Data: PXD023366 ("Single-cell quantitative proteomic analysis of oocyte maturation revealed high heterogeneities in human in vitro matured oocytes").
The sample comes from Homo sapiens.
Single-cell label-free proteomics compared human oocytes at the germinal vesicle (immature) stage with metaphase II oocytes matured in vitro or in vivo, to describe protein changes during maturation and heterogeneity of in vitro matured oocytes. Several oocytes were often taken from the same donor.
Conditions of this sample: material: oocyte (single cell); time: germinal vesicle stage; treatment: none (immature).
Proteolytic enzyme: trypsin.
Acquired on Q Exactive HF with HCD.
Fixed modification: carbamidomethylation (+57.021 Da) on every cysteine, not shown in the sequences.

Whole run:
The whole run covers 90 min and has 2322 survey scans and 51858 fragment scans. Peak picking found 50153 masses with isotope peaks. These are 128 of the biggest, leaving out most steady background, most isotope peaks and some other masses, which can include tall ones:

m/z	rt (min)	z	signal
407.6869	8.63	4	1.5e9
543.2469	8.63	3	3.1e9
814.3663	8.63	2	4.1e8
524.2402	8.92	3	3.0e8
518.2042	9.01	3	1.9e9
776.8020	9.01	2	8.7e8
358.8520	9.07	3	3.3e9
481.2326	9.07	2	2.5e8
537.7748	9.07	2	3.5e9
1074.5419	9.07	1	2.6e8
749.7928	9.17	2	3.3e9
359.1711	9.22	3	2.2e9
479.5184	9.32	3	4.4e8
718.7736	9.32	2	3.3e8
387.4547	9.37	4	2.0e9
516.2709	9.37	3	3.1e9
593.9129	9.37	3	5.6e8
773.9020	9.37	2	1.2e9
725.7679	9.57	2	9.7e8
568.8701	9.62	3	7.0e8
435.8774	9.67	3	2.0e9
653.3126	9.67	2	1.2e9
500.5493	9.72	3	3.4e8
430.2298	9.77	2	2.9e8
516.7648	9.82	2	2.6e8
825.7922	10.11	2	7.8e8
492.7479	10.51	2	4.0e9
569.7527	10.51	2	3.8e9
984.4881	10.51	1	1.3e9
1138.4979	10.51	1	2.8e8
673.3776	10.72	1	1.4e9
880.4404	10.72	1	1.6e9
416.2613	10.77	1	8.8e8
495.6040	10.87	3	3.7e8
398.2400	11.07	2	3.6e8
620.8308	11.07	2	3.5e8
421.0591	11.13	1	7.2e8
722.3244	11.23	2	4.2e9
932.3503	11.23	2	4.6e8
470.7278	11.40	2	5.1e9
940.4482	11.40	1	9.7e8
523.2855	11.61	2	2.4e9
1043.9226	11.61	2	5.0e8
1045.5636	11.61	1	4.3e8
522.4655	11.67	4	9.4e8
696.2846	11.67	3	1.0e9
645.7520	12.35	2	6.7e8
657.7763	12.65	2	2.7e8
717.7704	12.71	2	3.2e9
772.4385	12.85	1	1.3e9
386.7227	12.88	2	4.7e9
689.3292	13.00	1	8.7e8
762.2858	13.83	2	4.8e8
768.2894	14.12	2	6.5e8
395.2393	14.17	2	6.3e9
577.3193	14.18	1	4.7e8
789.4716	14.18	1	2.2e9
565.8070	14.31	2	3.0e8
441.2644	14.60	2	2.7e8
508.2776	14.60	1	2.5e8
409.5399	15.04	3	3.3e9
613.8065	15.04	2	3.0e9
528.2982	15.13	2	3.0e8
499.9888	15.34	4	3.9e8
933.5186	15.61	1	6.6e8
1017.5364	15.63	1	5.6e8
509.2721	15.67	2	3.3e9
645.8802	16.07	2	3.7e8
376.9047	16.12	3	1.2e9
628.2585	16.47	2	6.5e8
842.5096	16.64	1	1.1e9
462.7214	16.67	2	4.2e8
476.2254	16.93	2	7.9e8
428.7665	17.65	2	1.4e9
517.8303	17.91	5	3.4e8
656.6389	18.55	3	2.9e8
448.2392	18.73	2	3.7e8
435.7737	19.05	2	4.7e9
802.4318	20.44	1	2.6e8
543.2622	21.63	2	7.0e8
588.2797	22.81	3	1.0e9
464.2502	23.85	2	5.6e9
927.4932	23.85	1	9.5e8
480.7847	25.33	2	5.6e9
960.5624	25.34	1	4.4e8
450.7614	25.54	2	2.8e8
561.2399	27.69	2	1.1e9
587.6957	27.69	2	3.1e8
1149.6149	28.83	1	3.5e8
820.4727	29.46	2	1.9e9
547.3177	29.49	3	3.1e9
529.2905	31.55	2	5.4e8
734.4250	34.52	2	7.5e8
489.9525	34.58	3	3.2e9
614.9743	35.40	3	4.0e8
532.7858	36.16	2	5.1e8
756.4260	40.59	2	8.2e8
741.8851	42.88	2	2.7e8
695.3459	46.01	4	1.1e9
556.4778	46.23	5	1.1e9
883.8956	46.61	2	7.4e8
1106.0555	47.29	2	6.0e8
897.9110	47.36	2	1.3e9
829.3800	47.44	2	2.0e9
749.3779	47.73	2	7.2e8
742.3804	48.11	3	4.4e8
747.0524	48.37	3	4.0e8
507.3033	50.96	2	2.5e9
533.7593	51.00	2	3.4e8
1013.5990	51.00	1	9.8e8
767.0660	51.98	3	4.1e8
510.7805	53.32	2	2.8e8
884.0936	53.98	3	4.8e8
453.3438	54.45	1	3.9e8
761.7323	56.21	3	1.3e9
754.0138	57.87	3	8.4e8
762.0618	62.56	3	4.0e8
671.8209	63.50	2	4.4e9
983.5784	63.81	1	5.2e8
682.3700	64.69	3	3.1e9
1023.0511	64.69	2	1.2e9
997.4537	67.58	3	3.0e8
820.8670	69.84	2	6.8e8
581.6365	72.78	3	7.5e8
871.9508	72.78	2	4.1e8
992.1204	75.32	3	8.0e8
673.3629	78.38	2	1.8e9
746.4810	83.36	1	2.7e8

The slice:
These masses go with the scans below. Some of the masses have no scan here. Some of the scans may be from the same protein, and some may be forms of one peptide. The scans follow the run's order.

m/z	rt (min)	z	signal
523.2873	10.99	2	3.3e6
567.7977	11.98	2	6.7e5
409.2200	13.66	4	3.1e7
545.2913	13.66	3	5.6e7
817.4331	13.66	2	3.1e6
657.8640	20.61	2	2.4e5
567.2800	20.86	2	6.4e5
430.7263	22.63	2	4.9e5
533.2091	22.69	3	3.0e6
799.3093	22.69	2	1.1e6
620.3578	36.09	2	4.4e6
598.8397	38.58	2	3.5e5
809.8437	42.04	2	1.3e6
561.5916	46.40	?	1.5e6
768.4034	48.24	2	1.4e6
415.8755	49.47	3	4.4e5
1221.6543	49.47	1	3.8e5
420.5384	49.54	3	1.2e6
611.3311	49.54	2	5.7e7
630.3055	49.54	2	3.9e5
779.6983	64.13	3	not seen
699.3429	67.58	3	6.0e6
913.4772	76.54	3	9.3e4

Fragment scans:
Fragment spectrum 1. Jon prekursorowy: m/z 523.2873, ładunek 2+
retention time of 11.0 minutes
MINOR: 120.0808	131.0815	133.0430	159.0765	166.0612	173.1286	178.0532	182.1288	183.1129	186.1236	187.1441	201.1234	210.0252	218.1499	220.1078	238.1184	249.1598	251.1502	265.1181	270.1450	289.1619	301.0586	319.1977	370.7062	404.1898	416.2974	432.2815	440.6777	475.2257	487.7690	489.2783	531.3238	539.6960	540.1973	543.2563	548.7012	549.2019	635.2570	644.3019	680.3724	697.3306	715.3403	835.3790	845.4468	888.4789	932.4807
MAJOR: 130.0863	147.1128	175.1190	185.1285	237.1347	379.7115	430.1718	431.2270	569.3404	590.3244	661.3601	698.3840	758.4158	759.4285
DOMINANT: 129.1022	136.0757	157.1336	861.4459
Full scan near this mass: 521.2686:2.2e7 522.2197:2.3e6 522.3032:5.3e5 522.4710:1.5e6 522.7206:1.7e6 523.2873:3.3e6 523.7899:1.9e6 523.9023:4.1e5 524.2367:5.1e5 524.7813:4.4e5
Suggested sequence: ALYEHLTAK (prob. 99%)
From: Leucine-rich PPR motif-containing protein, mitochondrial (LRPPRC, P42704)
Annotated peaks: [(129.1022, "y1-H2O"), (130.0863, "y1-NH3"), (136.0757, "Y immonium"), (147.1128, "y1"), (157.1336, "a2"), (185.1285, "b2"), (201.1234, "y2-NH3"), (218.1499, "y2"), (251.1502, "int HL"), (319.1977, "y3"), (430.1718, "int YEH"), (431.2270, "y7++"), (432.2815, "y4"), (487.7690, "y8++"), (543.2563, "int LYEH"), (569.3404, "y5"), (680.3724, "y6-H2O"), (698.3840, "y6"), (861.4459, "y7")]

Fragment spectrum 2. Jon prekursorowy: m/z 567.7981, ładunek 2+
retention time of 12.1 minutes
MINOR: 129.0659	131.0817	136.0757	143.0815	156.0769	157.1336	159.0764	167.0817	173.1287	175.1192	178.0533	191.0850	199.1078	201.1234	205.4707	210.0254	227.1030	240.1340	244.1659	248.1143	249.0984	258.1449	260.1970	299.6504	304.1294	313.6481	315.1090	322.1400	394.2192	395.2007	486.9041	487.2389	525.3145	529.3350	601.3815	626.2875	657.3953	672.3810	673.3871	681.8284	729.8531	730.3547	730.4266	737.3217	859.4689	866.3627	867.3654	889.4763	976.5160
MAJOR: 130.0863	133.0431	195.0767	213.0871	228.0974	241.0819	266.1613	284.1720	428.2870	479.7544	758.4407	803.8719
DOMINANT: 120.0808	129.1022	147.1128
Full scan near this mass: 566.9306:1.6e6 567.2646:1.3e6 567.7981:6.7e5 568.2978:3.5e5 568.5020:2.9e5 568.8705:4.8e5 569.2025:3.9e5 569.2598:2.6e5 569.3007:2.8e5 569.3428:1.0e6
Suggested sequence: ASSMTQTPALK (prob. 99%)
From: Phospholipase DDHD1 (DDHD1, Q8NEL9)
Annotated peaks: [(129.1022, "y1-H2O"), (130.0863, "y1-NH3"), (131.0817, "a2"), (147.1128, "y1"), (159.0764, "b2"), (228.0974, "b3-H2O"), (260.1970, "y2"), (428.2870, "y4"), (479.7544, "y9-H2O++"), (529.3350, "y5"), (657.3953, "y6"), (758.4407, "y7"), (889.4763, "y8"), (976.5160, "y9")]

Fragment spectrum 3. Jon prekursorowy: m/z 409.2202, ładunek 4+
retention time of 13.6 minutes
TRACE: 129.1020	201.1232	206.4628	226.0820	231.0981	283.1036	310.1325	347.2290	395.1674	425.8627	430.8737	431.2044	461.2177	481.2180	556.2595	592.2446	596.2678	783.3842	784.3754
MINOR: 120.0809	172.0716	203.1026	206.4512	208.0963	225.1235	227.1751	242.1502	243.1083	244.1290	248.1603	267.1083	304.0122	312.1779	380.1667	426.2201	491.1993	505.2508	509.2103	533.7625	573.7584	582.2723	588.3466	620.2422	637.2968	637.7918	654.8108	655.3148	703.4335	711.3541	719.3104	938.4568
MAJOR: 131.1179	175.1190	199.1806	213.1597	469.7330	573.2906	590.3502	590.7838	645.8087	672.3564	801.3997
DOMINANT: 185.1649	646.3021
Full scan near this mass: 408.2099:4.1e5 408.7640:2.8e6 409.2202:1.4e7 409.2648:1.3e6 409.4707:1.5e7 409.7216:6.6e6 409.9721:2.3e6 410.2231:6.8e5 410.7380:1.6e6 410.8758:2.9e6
Suggested sequence: IVLQNGAHEVFNHR (prob. 99%)
From: Quinone oxidoreductase (CRYZ, Q08257)
Annotated peaks: [(120.0809, "F immonium"), (172.0716, "int NG"), (175.1190, "y1"), (185.1649, "a2"), (213.1597, "b2"), (242.1502, "int LQ"), (243.1083, "int QN"), (267.1083, "int HE"), (312.1779, "y2"), (380.1667, "int NGAH"), (395.1674, "int GAHE"), (426.2201, "y3"), (461.2177, "y7-NH3++"), (469.7330, "y7++"), (505.2508, "y8++"), (533.7625, "y9++"), (556.2595, "y4-NH3"), (573.2906, "y4"), (582.2723, "y10-NH3++"), (590.7838, "y10++"), (645.8087, "y11-H2O++"), (646.3021, "y11-NH3++"), (654.8108, "y11++"), (672.3564, "y5"), (711.3541, "y12++"), (783.3842, "y6-H2O"), (784.3754, "y6-NH3"), (801.3997, "y6"), (938.4568, "y7")]

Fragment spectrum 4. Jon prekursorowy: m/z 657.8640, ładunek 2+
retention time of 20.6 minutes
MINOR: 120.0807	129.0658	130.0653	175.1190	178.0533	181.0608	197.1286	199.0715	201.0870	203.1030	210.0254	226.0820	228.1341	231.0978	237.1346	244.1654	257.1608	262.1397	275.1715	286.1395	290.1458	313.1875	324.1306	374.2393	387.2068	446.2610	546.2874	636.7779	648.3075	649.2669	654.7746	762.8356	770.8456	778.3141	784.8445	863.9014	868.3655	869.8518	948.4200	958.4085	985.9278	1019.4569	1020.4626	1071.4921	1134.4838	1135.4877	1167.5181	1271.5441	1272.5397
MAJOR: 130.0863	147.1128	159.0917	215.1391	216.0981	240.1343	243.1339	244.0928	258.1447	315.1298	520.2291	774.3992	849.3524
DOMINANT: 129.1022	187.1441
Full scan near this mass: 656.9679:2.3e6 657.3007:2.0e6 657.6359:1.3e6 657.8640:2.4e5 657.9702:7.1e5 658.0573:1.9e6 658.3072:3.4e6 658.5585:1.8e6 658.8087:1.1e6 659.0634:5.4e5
Suggested sequence: unknown

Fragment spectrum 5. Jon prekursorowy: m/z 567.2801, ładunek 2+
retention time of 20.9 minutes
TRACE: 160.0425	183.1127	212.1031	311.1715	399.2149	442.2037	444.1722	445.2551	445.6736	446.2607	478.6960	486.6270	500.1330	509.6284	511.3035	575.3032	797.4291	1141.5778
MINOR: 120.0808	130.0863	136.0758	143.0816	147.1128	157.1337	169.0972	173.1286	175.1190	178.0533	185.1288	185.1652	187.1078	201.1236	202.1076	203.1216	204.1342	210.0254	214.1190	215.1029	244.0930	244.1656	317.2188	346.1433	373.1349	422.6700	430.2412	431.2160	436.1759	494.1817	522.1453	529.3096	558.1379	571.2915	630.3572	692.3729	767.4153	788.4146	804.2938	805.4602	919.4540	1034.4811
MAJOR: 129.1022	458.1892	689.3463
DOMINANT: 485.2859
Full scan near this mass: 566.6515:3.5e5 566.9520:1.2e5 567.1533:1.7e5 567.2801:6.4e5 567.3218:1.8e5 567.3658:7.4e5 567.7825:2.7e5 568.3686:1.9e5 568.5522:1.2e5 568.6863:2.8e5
Suggested sequence: VDMVNEEIGK (prob. 99%)
From: Elongation factor-like GTPase 1 (EFL1, Q7Z2Z2)
Annotated peaks: [(129.1022, "y1-H2O"), (130.0863, "y1-NH3"), (147.1128, "y1"), (187.1078, "a2"), (204.1342, "y2"), (215.1029, "b2"), (317.2188, "y3"), (346.1433, "b3"), (373.1349, "int NEE"), (446.2607, "y4"), (575.3032, "y5"), (689.3463, "y6"), (788.4146, "y7"), (919.4540, "y8"), (1034.4811, "y9")]

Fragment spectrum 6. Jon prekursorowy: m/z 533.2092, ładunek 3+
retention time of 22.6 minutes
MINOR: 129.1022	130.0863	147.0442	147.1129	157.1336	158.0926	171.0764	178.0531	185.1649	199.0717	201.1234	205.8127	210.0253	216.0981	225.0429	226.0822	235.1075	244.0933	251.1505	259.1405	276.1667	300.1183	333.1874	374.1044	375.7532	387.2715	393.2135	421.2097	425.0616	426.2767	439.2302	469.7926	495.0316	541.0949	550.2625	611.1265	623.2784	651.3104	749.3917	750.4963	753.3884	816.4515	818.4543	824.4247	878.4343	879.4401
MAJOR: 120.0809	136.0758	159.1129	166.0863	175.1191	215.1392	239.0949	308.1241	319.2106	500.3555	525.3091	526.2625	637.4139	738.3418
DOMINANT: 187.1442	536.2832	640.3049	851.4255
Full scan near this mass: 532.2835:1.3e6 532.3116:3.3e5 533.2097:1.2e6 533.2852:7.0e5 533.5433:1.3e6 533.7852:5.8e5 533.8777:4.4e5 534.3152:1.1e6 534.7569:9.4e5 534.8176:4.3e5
Suggested sequence: NEQDAYAINSYTR and an iron(III) ion in place of three protons (+52.911 Da), position not fixed by the fragments (prob. 90%)
From: Acetyl-CoA acetyltransferase, mitochondrial (ACAT1, P24752)
Annotated peaks: [(136.0758, "Y immonium"), (158.0926, "y1-NH3"), (175.1191, "y1"), (259.1405, "y2-NH3"), (276.1667, "y2"), (425.0616, "b3"), (439.2302, "y3"), (526.2625, "y4"), (611.1265, "b5"), (623.2784, "y5-NH3"), (640.3049, "y5"), (651.3104, "y11++"), (753.3884, "y6"), (824.4247, "y7")]

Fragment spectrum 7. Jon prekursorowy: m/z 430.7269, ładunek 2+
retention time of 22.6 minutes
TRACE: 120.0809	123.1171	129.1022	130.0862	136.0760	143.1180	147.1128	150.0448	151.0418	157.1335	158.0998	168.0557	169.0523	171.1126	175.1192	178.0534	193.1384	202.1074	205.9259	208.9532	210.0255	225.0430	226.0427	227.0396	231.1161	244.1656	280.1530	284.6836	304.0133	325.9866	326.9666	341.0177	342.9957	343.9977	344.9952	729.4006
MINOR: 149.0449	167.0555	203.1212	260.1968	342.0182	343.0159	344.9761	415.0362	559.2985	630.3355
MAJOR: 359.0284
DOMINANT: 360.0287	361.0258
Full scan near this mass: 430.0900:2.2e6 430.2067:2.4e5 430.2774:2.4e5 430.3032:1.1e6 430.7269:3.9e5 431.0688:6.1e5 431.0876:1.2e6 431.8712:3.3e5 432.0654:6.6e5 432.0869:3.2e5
Suggested sequence: MVAPWTR (prob. 90%)
From: Lysosomal-associated transmembrane protein 4B (LAPTM4B, Q86VI4)
Annotated peaks: [(175.1192, "y1"), (203.1212, "a2"), (231.1161, "b2"), (280.1530, "y4++"), (559.2985, "y4"), (630.3355, "y5"), (729.4006, "y6")]

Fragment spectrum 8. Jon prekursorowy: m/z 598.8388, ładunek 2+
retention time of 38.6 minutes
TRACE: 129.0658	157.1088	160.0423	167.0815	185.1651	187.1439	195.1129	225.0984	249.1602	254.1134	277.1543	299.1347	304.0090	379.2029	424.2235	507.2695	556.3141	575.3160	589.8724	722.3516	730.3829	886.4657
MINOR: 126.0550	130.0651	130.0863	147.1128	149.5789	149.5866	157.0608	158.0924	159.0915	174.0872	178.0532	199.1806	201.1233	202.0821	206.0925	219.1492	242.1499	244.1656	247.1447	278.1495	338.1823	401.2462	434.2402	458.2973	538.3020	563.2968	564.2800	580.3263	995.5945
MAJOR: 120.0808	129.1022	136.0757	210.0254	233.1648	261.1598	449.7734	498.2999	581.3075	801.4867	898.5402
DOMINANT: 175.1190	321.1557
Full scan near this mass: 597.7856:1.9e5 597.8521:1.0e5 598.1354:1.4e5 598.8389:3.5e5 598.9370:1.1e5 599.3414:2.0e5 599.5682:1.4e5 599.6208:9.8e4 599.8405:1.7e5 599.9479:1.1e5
Suggested sequence: NSPPPFVPTLK (prob. 99%)
From: Citron Rho-interacting kinase (CIT, O14578)
Annotated peaks: [(120.0808, "F immonium"), (129.1022, "y1-H2O"), (130.0863, "y1-NH3"), (147.1128, "y1"), (174.0872, "a2"), (202.0821, "b2"), (299.1347, "b3"), (401.2462, "y7++"), (449.7734, "y8++"), (458.2973, "y4"), (498.2999, "y9++"), (538.3020, "int PPPFV"), (722.3516, "b7-NH3"), (801.4867, "y7"), (898.5402, "y8"), (995.5945, "y9")]

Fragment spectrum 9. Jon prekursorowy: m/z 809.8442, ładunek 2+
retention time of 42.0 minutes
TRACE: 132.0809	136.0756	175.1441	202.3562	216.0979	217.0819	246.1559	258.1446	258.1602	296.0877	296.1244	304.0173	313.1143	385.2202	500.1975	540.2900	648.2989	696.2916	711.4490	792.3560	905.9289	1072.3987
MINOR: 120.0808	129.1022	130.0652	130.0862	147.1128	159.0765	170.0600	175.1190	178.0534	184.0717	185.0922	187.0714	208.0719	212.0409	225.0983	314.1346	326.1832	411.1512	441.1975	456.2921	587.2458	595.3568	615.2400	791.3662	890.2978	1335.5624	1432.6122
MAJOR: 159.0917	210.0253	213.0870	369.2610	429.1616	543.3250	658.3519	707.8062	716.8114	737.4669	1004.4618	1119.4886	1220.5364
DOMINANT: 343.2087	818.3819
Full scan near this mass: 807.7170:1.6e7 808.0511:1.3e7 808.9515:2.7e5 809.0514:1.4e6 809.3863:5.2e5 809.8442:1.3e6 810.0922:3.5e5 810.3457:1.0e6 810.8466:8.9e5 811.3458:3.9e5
Suggested sequence: DAPDTDWCDSIPAR (prob. 99%)
From: Zona pellucida sperm-binding protein 4 (ZP4, Q12836)
Annotated peaks: [(159.0765, "a2"), (159.0917, "W immonium"), (175.1190, "y1"), (185.0922, "int PD-CO"), (187.0714, "b2"), (213.0870, "int PD"), (217.0819, "int DT"), (246.1559, "y2"), (296.1244, "int PDT-H2O"), (314.1346, "int PDT"), (326.1832, "y3-NH3"), (343.2087, "y3"), (429.1616, "int PDTD"), (456.2921, "y4"), (500.1975, "b5"), (543.3250, "y5"), (615.2400, "int PDTDW"), (658.3519, "y6"), (707.8062, "y12-H2O++"), (716.8114, "y12++"), (818.3819, "y7"), (1004.4618, "y8"), (1119.4886, "y9"), (1220.5364, "y10"), (1335.5624, "y11"), (1432.6122, "y12")]

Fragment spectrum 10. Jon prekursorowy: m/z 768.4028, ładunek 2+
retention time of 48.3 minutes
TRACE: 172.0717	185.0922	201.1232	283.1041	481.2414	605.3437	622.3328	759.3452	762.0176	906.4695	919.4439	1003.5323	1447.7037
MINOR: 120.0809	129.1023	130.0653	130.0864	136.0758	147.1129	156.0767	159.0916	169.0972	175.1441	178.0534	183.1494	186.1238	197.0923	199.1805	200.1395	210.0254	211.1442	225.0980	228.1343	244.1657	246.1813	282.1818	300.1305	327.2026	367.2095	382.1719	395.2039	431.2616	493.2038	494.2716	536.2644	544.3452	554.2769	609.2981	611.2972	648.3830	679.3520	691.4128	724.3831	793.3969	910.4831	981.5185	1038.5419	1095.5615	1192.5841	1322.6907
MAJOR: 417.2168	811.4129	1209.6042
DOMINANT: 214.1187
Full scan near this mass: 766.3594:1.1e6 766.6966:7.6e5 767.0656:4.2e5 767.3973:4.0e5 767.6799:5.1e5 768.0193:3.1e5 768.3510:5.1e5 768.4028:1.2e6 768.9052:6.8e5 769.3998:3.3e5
Suggested sequence: VNINGGAVSLGHPIGM (prob. 99%)
From: Acetyl-CoA acetyltransferase, mitochondrial (ACAT1, P24752)
Annotated peaks: [(172.0717, "int NG"), (183.1494, "int PI-CO"), (186.1238, "a2"), (197.0923, "b2-NH3"), (200.1395, "int NI-CO"), (201.1232, "int SL"), (211.1442, "int PI"), (214.1187, "b2"), (228.1343, "int NI"), (300.1305, "int NGGA"), (327.2026, "b3"), (395.2039, "int SLGH"), (417.2168, "y4"), (481.2414, "b5-NH3"), (554.2769, "y5"), (609.2981, "b7-NH3"), (611.2972, "y6"), (724.3831, "y7"), (793.3969, "y8-H2O"), (811.4129, "y8"), (910.4831, "y9"), (981.5185, "y10"), (1038.5419, "y11"), (1095.5615, "y12"), (1192.5841, "y13-NH3"), (1209.6042, "y13"), (1322.6907, "y14")]

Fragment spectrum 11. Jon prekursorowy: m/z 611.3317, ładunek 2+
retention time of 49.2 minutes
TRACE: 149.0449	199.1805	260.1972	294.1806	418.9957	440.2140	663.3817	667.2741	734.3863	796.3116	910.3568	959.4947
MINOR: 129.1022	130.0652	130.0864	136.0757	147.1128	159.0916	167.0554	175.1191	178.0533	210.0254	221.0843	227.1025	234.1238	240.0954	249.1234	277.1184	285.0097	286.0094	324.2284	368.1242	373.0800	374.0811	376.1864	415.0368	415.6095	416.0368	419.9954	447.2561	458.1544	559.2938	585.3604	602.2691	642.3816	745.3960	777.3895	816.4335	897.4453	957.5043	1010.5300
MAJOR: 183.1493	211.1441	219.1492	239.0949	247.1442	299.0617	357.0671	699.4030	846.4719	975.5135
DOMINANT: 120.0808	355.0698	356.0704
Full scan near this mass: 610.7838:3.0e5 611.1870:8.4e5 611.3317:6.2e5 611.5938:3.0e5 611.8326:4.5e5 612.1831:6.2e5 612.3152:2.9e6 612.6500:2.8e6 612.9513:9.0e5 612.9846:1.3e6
Suggested sequence: VFEFGGPEVLK (prob. 99%)
From: Quinone oxidoreductase (CRYZ, Q08257)
Annotated peaks: [(120.0808, "F immonium"), (129.1022, "y1-H2O"), (130.0864, "y1-NH3"), (147.1128, "y1"), (219.1492, "a2"), (247.1442, "b2"), (260.1972, "y2"), (376.1864, "b3"), (585.3604, "y5"), (642.3816, "y6"), (699.4030, "y7"), (846.4719, "y8"), (957.5043, "y9-H2O"), (975.5135, "y9")]

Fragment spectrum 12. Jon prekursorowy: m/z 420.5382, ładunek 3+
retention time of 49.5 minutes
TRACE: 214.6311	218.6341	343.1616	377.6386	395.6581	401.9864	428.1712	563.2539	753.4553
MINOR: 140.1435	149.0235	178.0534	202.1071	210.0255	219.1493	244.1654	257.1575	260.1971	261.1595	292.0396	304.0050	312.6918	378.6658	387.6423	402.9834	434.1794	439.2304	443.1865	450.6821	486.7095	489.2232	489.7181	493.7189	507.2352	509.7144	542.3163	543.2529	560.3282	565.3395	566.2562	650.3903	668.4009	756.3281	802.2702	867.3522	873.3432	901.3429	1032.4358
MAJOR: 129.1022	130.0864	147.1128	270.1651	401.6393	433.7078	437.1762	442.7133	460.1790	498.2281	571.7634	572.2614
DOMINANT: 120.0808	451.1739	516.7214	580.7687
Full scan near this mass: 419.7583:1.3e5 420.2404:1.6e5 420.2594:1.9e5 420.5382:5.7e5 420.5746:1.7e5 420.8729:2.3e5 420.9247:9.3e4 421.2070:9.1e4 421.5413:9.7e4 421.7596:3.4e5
Suggested sequence: VFEFGGPEVLK with a calcium ion in place of two protons (+37.947 Da); the site is not settled (prob. 90%)
From: Quinone oxidoreductase (CRYZ, Q08257)
Annotated peaks: [(120.0808, "F immonium"), (129.1022, "y1-H2O"), (130.0864, "y1-NH3"), (147.1128, "y1"), (219.1493, "a2"), (260.1971, "y2"), (433.7078, "y8-H2O++"), (442.7133, "y8++"), (498.2281, "y9-H2O++"), (507.2352, "y9++"), (571.7634, "y10-H2O++"), (572.2614, "y10-NH3++"), (580.7687, "y10++"), (873.3432, "a8"), (901.3429, "b8")]

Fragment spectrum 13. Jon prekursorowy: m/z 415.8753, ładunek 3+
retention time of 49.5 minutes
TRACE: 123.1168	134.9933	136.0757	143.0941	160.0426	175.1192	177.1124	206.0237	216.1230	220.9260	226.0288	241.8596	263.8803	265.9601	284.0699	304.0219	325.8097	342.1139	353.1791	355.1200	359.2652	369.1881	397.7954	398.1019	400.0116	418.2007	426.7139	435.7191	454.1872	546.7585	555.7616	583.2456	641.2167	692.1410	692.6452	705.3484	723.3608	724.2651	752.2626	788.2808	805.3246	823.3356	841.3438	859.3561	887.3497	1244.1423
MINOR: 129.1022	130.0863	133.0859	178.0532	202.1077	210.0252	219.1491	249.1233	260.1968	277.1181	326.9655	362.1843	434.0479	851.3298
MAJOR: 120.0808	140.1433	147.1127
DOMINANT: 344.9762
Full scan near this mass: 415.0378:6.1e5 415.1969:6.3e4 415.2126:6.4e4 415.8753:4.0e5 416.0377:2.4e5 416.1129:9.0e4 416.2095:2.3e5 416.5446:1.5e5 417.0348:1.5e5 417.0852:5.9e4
Relative to scan 11, this peptide measures about 23.96 Da heavier. Shared peaks include scan 11's y1 and y2. Shifted by that mass: scan 11's y7 to 723.3608.
Suggested sequence: VFEFGGPEVLK and an aluminium ion in place of three protons (+23.958 Da), position not fixed by the fragments (prob. 90%)
From: Quinone oxidoreductase (CRYZ, Q08257)
Annotated peaks: [(120.0808, "F immonium"), (129.1022, "y1-H2O"), (130.0863, "y1-NH3"), (147.1127, "y1"), (219.1491, "a2"), (260.1968, "y2"), (353.1791, "y7-H2O++"), (359.2652, "y3"), (362.1843, "y7++"), (426.7139, "y8-H2O++"), (435.7191, "y8++"), (705.3484, "y7-H2O"), (723.3608, "y7"), (859.3561, "a8"), (887.3497, "b8")]

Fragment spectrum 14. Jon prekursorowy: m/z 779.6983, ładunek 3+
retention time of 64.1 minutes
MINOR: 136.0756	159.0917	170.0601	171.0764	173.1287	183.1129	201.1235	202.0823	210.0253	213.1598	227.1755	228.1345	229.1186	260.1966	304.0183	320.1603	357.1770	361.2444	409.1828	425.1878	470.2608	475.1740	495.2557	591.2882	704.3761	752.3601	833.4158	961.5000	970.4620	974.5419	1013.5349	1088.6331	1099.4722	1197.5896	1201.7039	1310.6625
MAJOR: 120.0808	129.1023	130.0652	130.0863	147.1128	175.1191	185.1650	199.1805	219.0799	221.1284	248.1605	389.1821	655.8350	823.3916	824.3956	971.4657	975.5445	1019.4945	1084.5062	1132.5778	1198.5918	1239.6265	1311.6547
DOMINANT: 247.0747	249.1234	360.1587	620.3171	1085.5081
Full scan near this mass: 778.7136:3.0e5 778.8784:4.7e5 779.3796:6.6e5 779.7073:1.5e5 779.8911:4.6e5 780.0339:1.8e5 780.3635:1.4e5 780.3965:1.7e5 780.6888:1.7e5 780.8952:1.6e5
Suggested sequence: none found
A peptide near this m/z would explain some peaks: DMILNFAEQNSFK/2 at m/z 778.88, with y1 147.1128, b2 247.0747, b3 360.1587, y4 495.2557, y6 752.3601, y7 823.3916, y8 970.4620, y9 1084.5062, y10 1197.5896

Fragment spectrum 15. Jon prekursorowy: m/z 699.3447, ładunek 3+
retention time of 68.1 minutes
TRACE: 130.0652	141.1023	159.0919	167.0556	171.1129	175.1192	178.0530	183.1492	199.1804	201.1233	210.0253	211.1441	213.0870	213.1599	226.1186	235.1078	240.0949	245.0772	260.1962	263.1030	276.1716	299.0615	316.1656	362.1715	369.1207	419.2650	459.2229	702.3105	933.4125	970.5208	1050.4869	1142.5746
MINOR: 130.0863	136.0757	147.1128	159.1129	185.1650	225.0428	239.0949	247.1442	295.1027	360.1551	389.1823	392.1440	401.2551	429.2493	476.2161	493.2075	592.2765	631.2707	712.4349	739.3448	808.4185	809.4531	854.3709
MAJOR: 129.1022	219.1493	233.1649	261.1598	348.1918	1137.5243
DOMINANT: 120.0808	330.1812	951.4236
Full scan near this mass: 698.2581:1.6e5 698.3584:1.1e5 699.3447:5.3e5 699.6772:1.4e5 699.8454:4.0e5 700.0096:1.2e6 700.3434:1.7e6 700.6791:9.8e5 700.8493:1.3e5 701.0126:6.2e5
Suggested sequence: unidentified

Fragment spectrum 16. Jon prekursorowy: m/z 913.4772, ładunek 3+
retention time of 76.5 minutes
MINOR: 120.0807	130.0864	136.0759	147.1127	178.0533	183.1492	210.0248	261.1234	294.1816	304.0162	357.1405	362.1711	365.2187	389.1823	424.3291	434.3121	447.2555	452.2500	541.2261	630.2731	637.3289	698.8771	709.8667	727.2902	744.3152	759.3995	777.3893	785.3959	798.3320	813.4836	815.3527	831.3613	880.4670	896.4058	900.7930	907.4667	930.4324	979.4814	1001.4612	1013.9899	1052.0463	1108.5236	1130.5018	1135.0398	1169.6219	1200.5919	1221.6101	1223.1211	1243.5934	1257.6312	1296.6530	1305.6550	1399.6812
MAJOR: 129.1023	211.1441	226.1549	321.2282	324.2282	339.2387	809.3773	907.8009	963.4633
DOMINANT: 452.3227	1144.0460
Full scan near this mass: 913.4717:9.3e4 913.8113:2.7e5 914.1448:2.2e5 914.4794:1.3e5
Suggested sequence: KPLLPYTPGSDVAGVIEAVGDNASAFK and a sodium ion in place of a proton (+21.982 Da), position not fixed by the fragments (prob. 90%)
From: Quinone oxidoreductase (CRYZ, Q08257)
Annotated peaks: [(120.0807, "F immonium"), (129.1023, "y1-H2O"), (130.0864, "y1-NH3"), (136.0759, "Y immonium"), (147.1127, "y1"), (183.1492, "int PL-CO"), (211.1441, "int PL"), (226.1549, "b2"), (261.1234, "int PY"), (294.1816, "y2"), (321.2282, "b3-H2O"), (324.2282, "int PLL"), (339.2387, "b3"), (357.1405, "int PGSD"), (362.1711, "int PYT"), (365.2187, "y3"), (424.3291, "a4"), (434.3121, "b4-H2O"), (447.2555, "b8-NH3++"), (452.2500, "y4"), (452.3227, "b4"), (637.3289, "y6"), (698.8771, "b14++"), (785.3959, "y16++"), (809.3773, "y8"), (813.4836, "b7"), (880.4670, "b17++"), (907.4667, "prec-H2O+++"), (907.8009, "prec-NH3+++"), (963.4633, "y20++"), (979.4814, "y10"), (1013.9899, "y21++"), (1130.5018, "y11"), (1135.0398, "y23-H2O++"), (1144.0460, "y23++"), (1169.6219, "b11"), (1200.5919, "y24++"), (1223.1211, "b25++"), (1243.5934, "y12"), (1296.6530, "b26++"), (1305.6550, "y26++"), (1399.6812, "y14")]

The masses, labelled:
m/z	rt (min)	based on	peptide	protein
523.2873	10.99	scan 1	ALYEHLTAK	LRPPRC
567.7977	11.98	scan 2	ASSMTQTPALK	DDHD1
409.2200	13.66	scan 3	IVLQNGAHEVFNHR	CRYZ
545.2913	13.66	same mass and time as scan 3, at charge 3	IVLQNGAHEVFNHR	CRYZ
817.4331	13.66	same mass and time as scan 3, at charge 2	IVLQNGAHEVFNHR	CRYZ
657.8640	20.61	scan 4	unlabelled	-
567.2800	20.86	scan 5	VDMVNEEIGK	EFL1
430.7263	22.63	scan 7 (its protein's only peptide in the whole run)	MVAPWTR	LAPTM4B (rests on one peptide)
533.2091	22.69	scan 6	NEQDAYAINSYTR + an iron(III) ion in place of three protons (+52.911 Da) (site open)	ACAT1
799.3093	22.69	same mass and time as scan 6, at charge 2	NEQDAYAINSYTR with an iron(III) ion in place of three protons (+52.911 Da) (unlocalised)	ACAT1
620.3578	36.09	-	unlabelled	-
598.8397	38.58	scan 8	NSPPPFVPTLK	CIT
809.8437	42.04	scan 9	DAPDTDWCDSIPAR	ZP4
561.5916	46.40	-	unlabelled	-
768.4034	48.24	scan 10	VNINGGAVSLGHPIGM	ACAT1
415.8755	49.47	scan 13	VFEFGGPEVLK + an aluminium ion in place of three protons (+23.958 Da) (site open)	CRYZ
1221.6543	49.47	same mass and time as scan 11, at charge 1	VFEFGGPEVLK	CRYZ
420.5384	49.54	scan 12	VFEFGGPEVLK with a calcium ion in place of two protons (+37.947 Da) (unlocalised)	CRYZ
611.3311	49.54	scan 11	VFEFGGPEVLK	CRYZ
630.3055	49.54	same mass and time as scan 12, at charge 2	VFEFGGPEVLK + a calcium ion in place of two protons (+37.947 Da) (site open)	CRYZ
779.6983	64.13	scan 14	unlabelled	-
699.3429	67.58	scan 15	unlabelled	-
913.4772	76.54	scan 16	KPLLPYTPGSDVAGVIEAVGDNASAFK, carrying a sodium ion in place of a proton (+21.982 Da) at an undetermined site	CRYZ

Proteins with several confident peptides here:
- Scans 3, 11, 12, 13 and 16: 3 peptides of Quinone oxidoreductase (CRYZ, Q08257). These scans cover residues 13-23, 62-88 and 188-201 of its 329 residues.
- Scans 6 and 10: 2 peptides of Acetyl-CoA acetyltransferase, mitochondrial (ACAT1, P24752). These scans cover residues 209-221 and 374-389 of its 427 residues.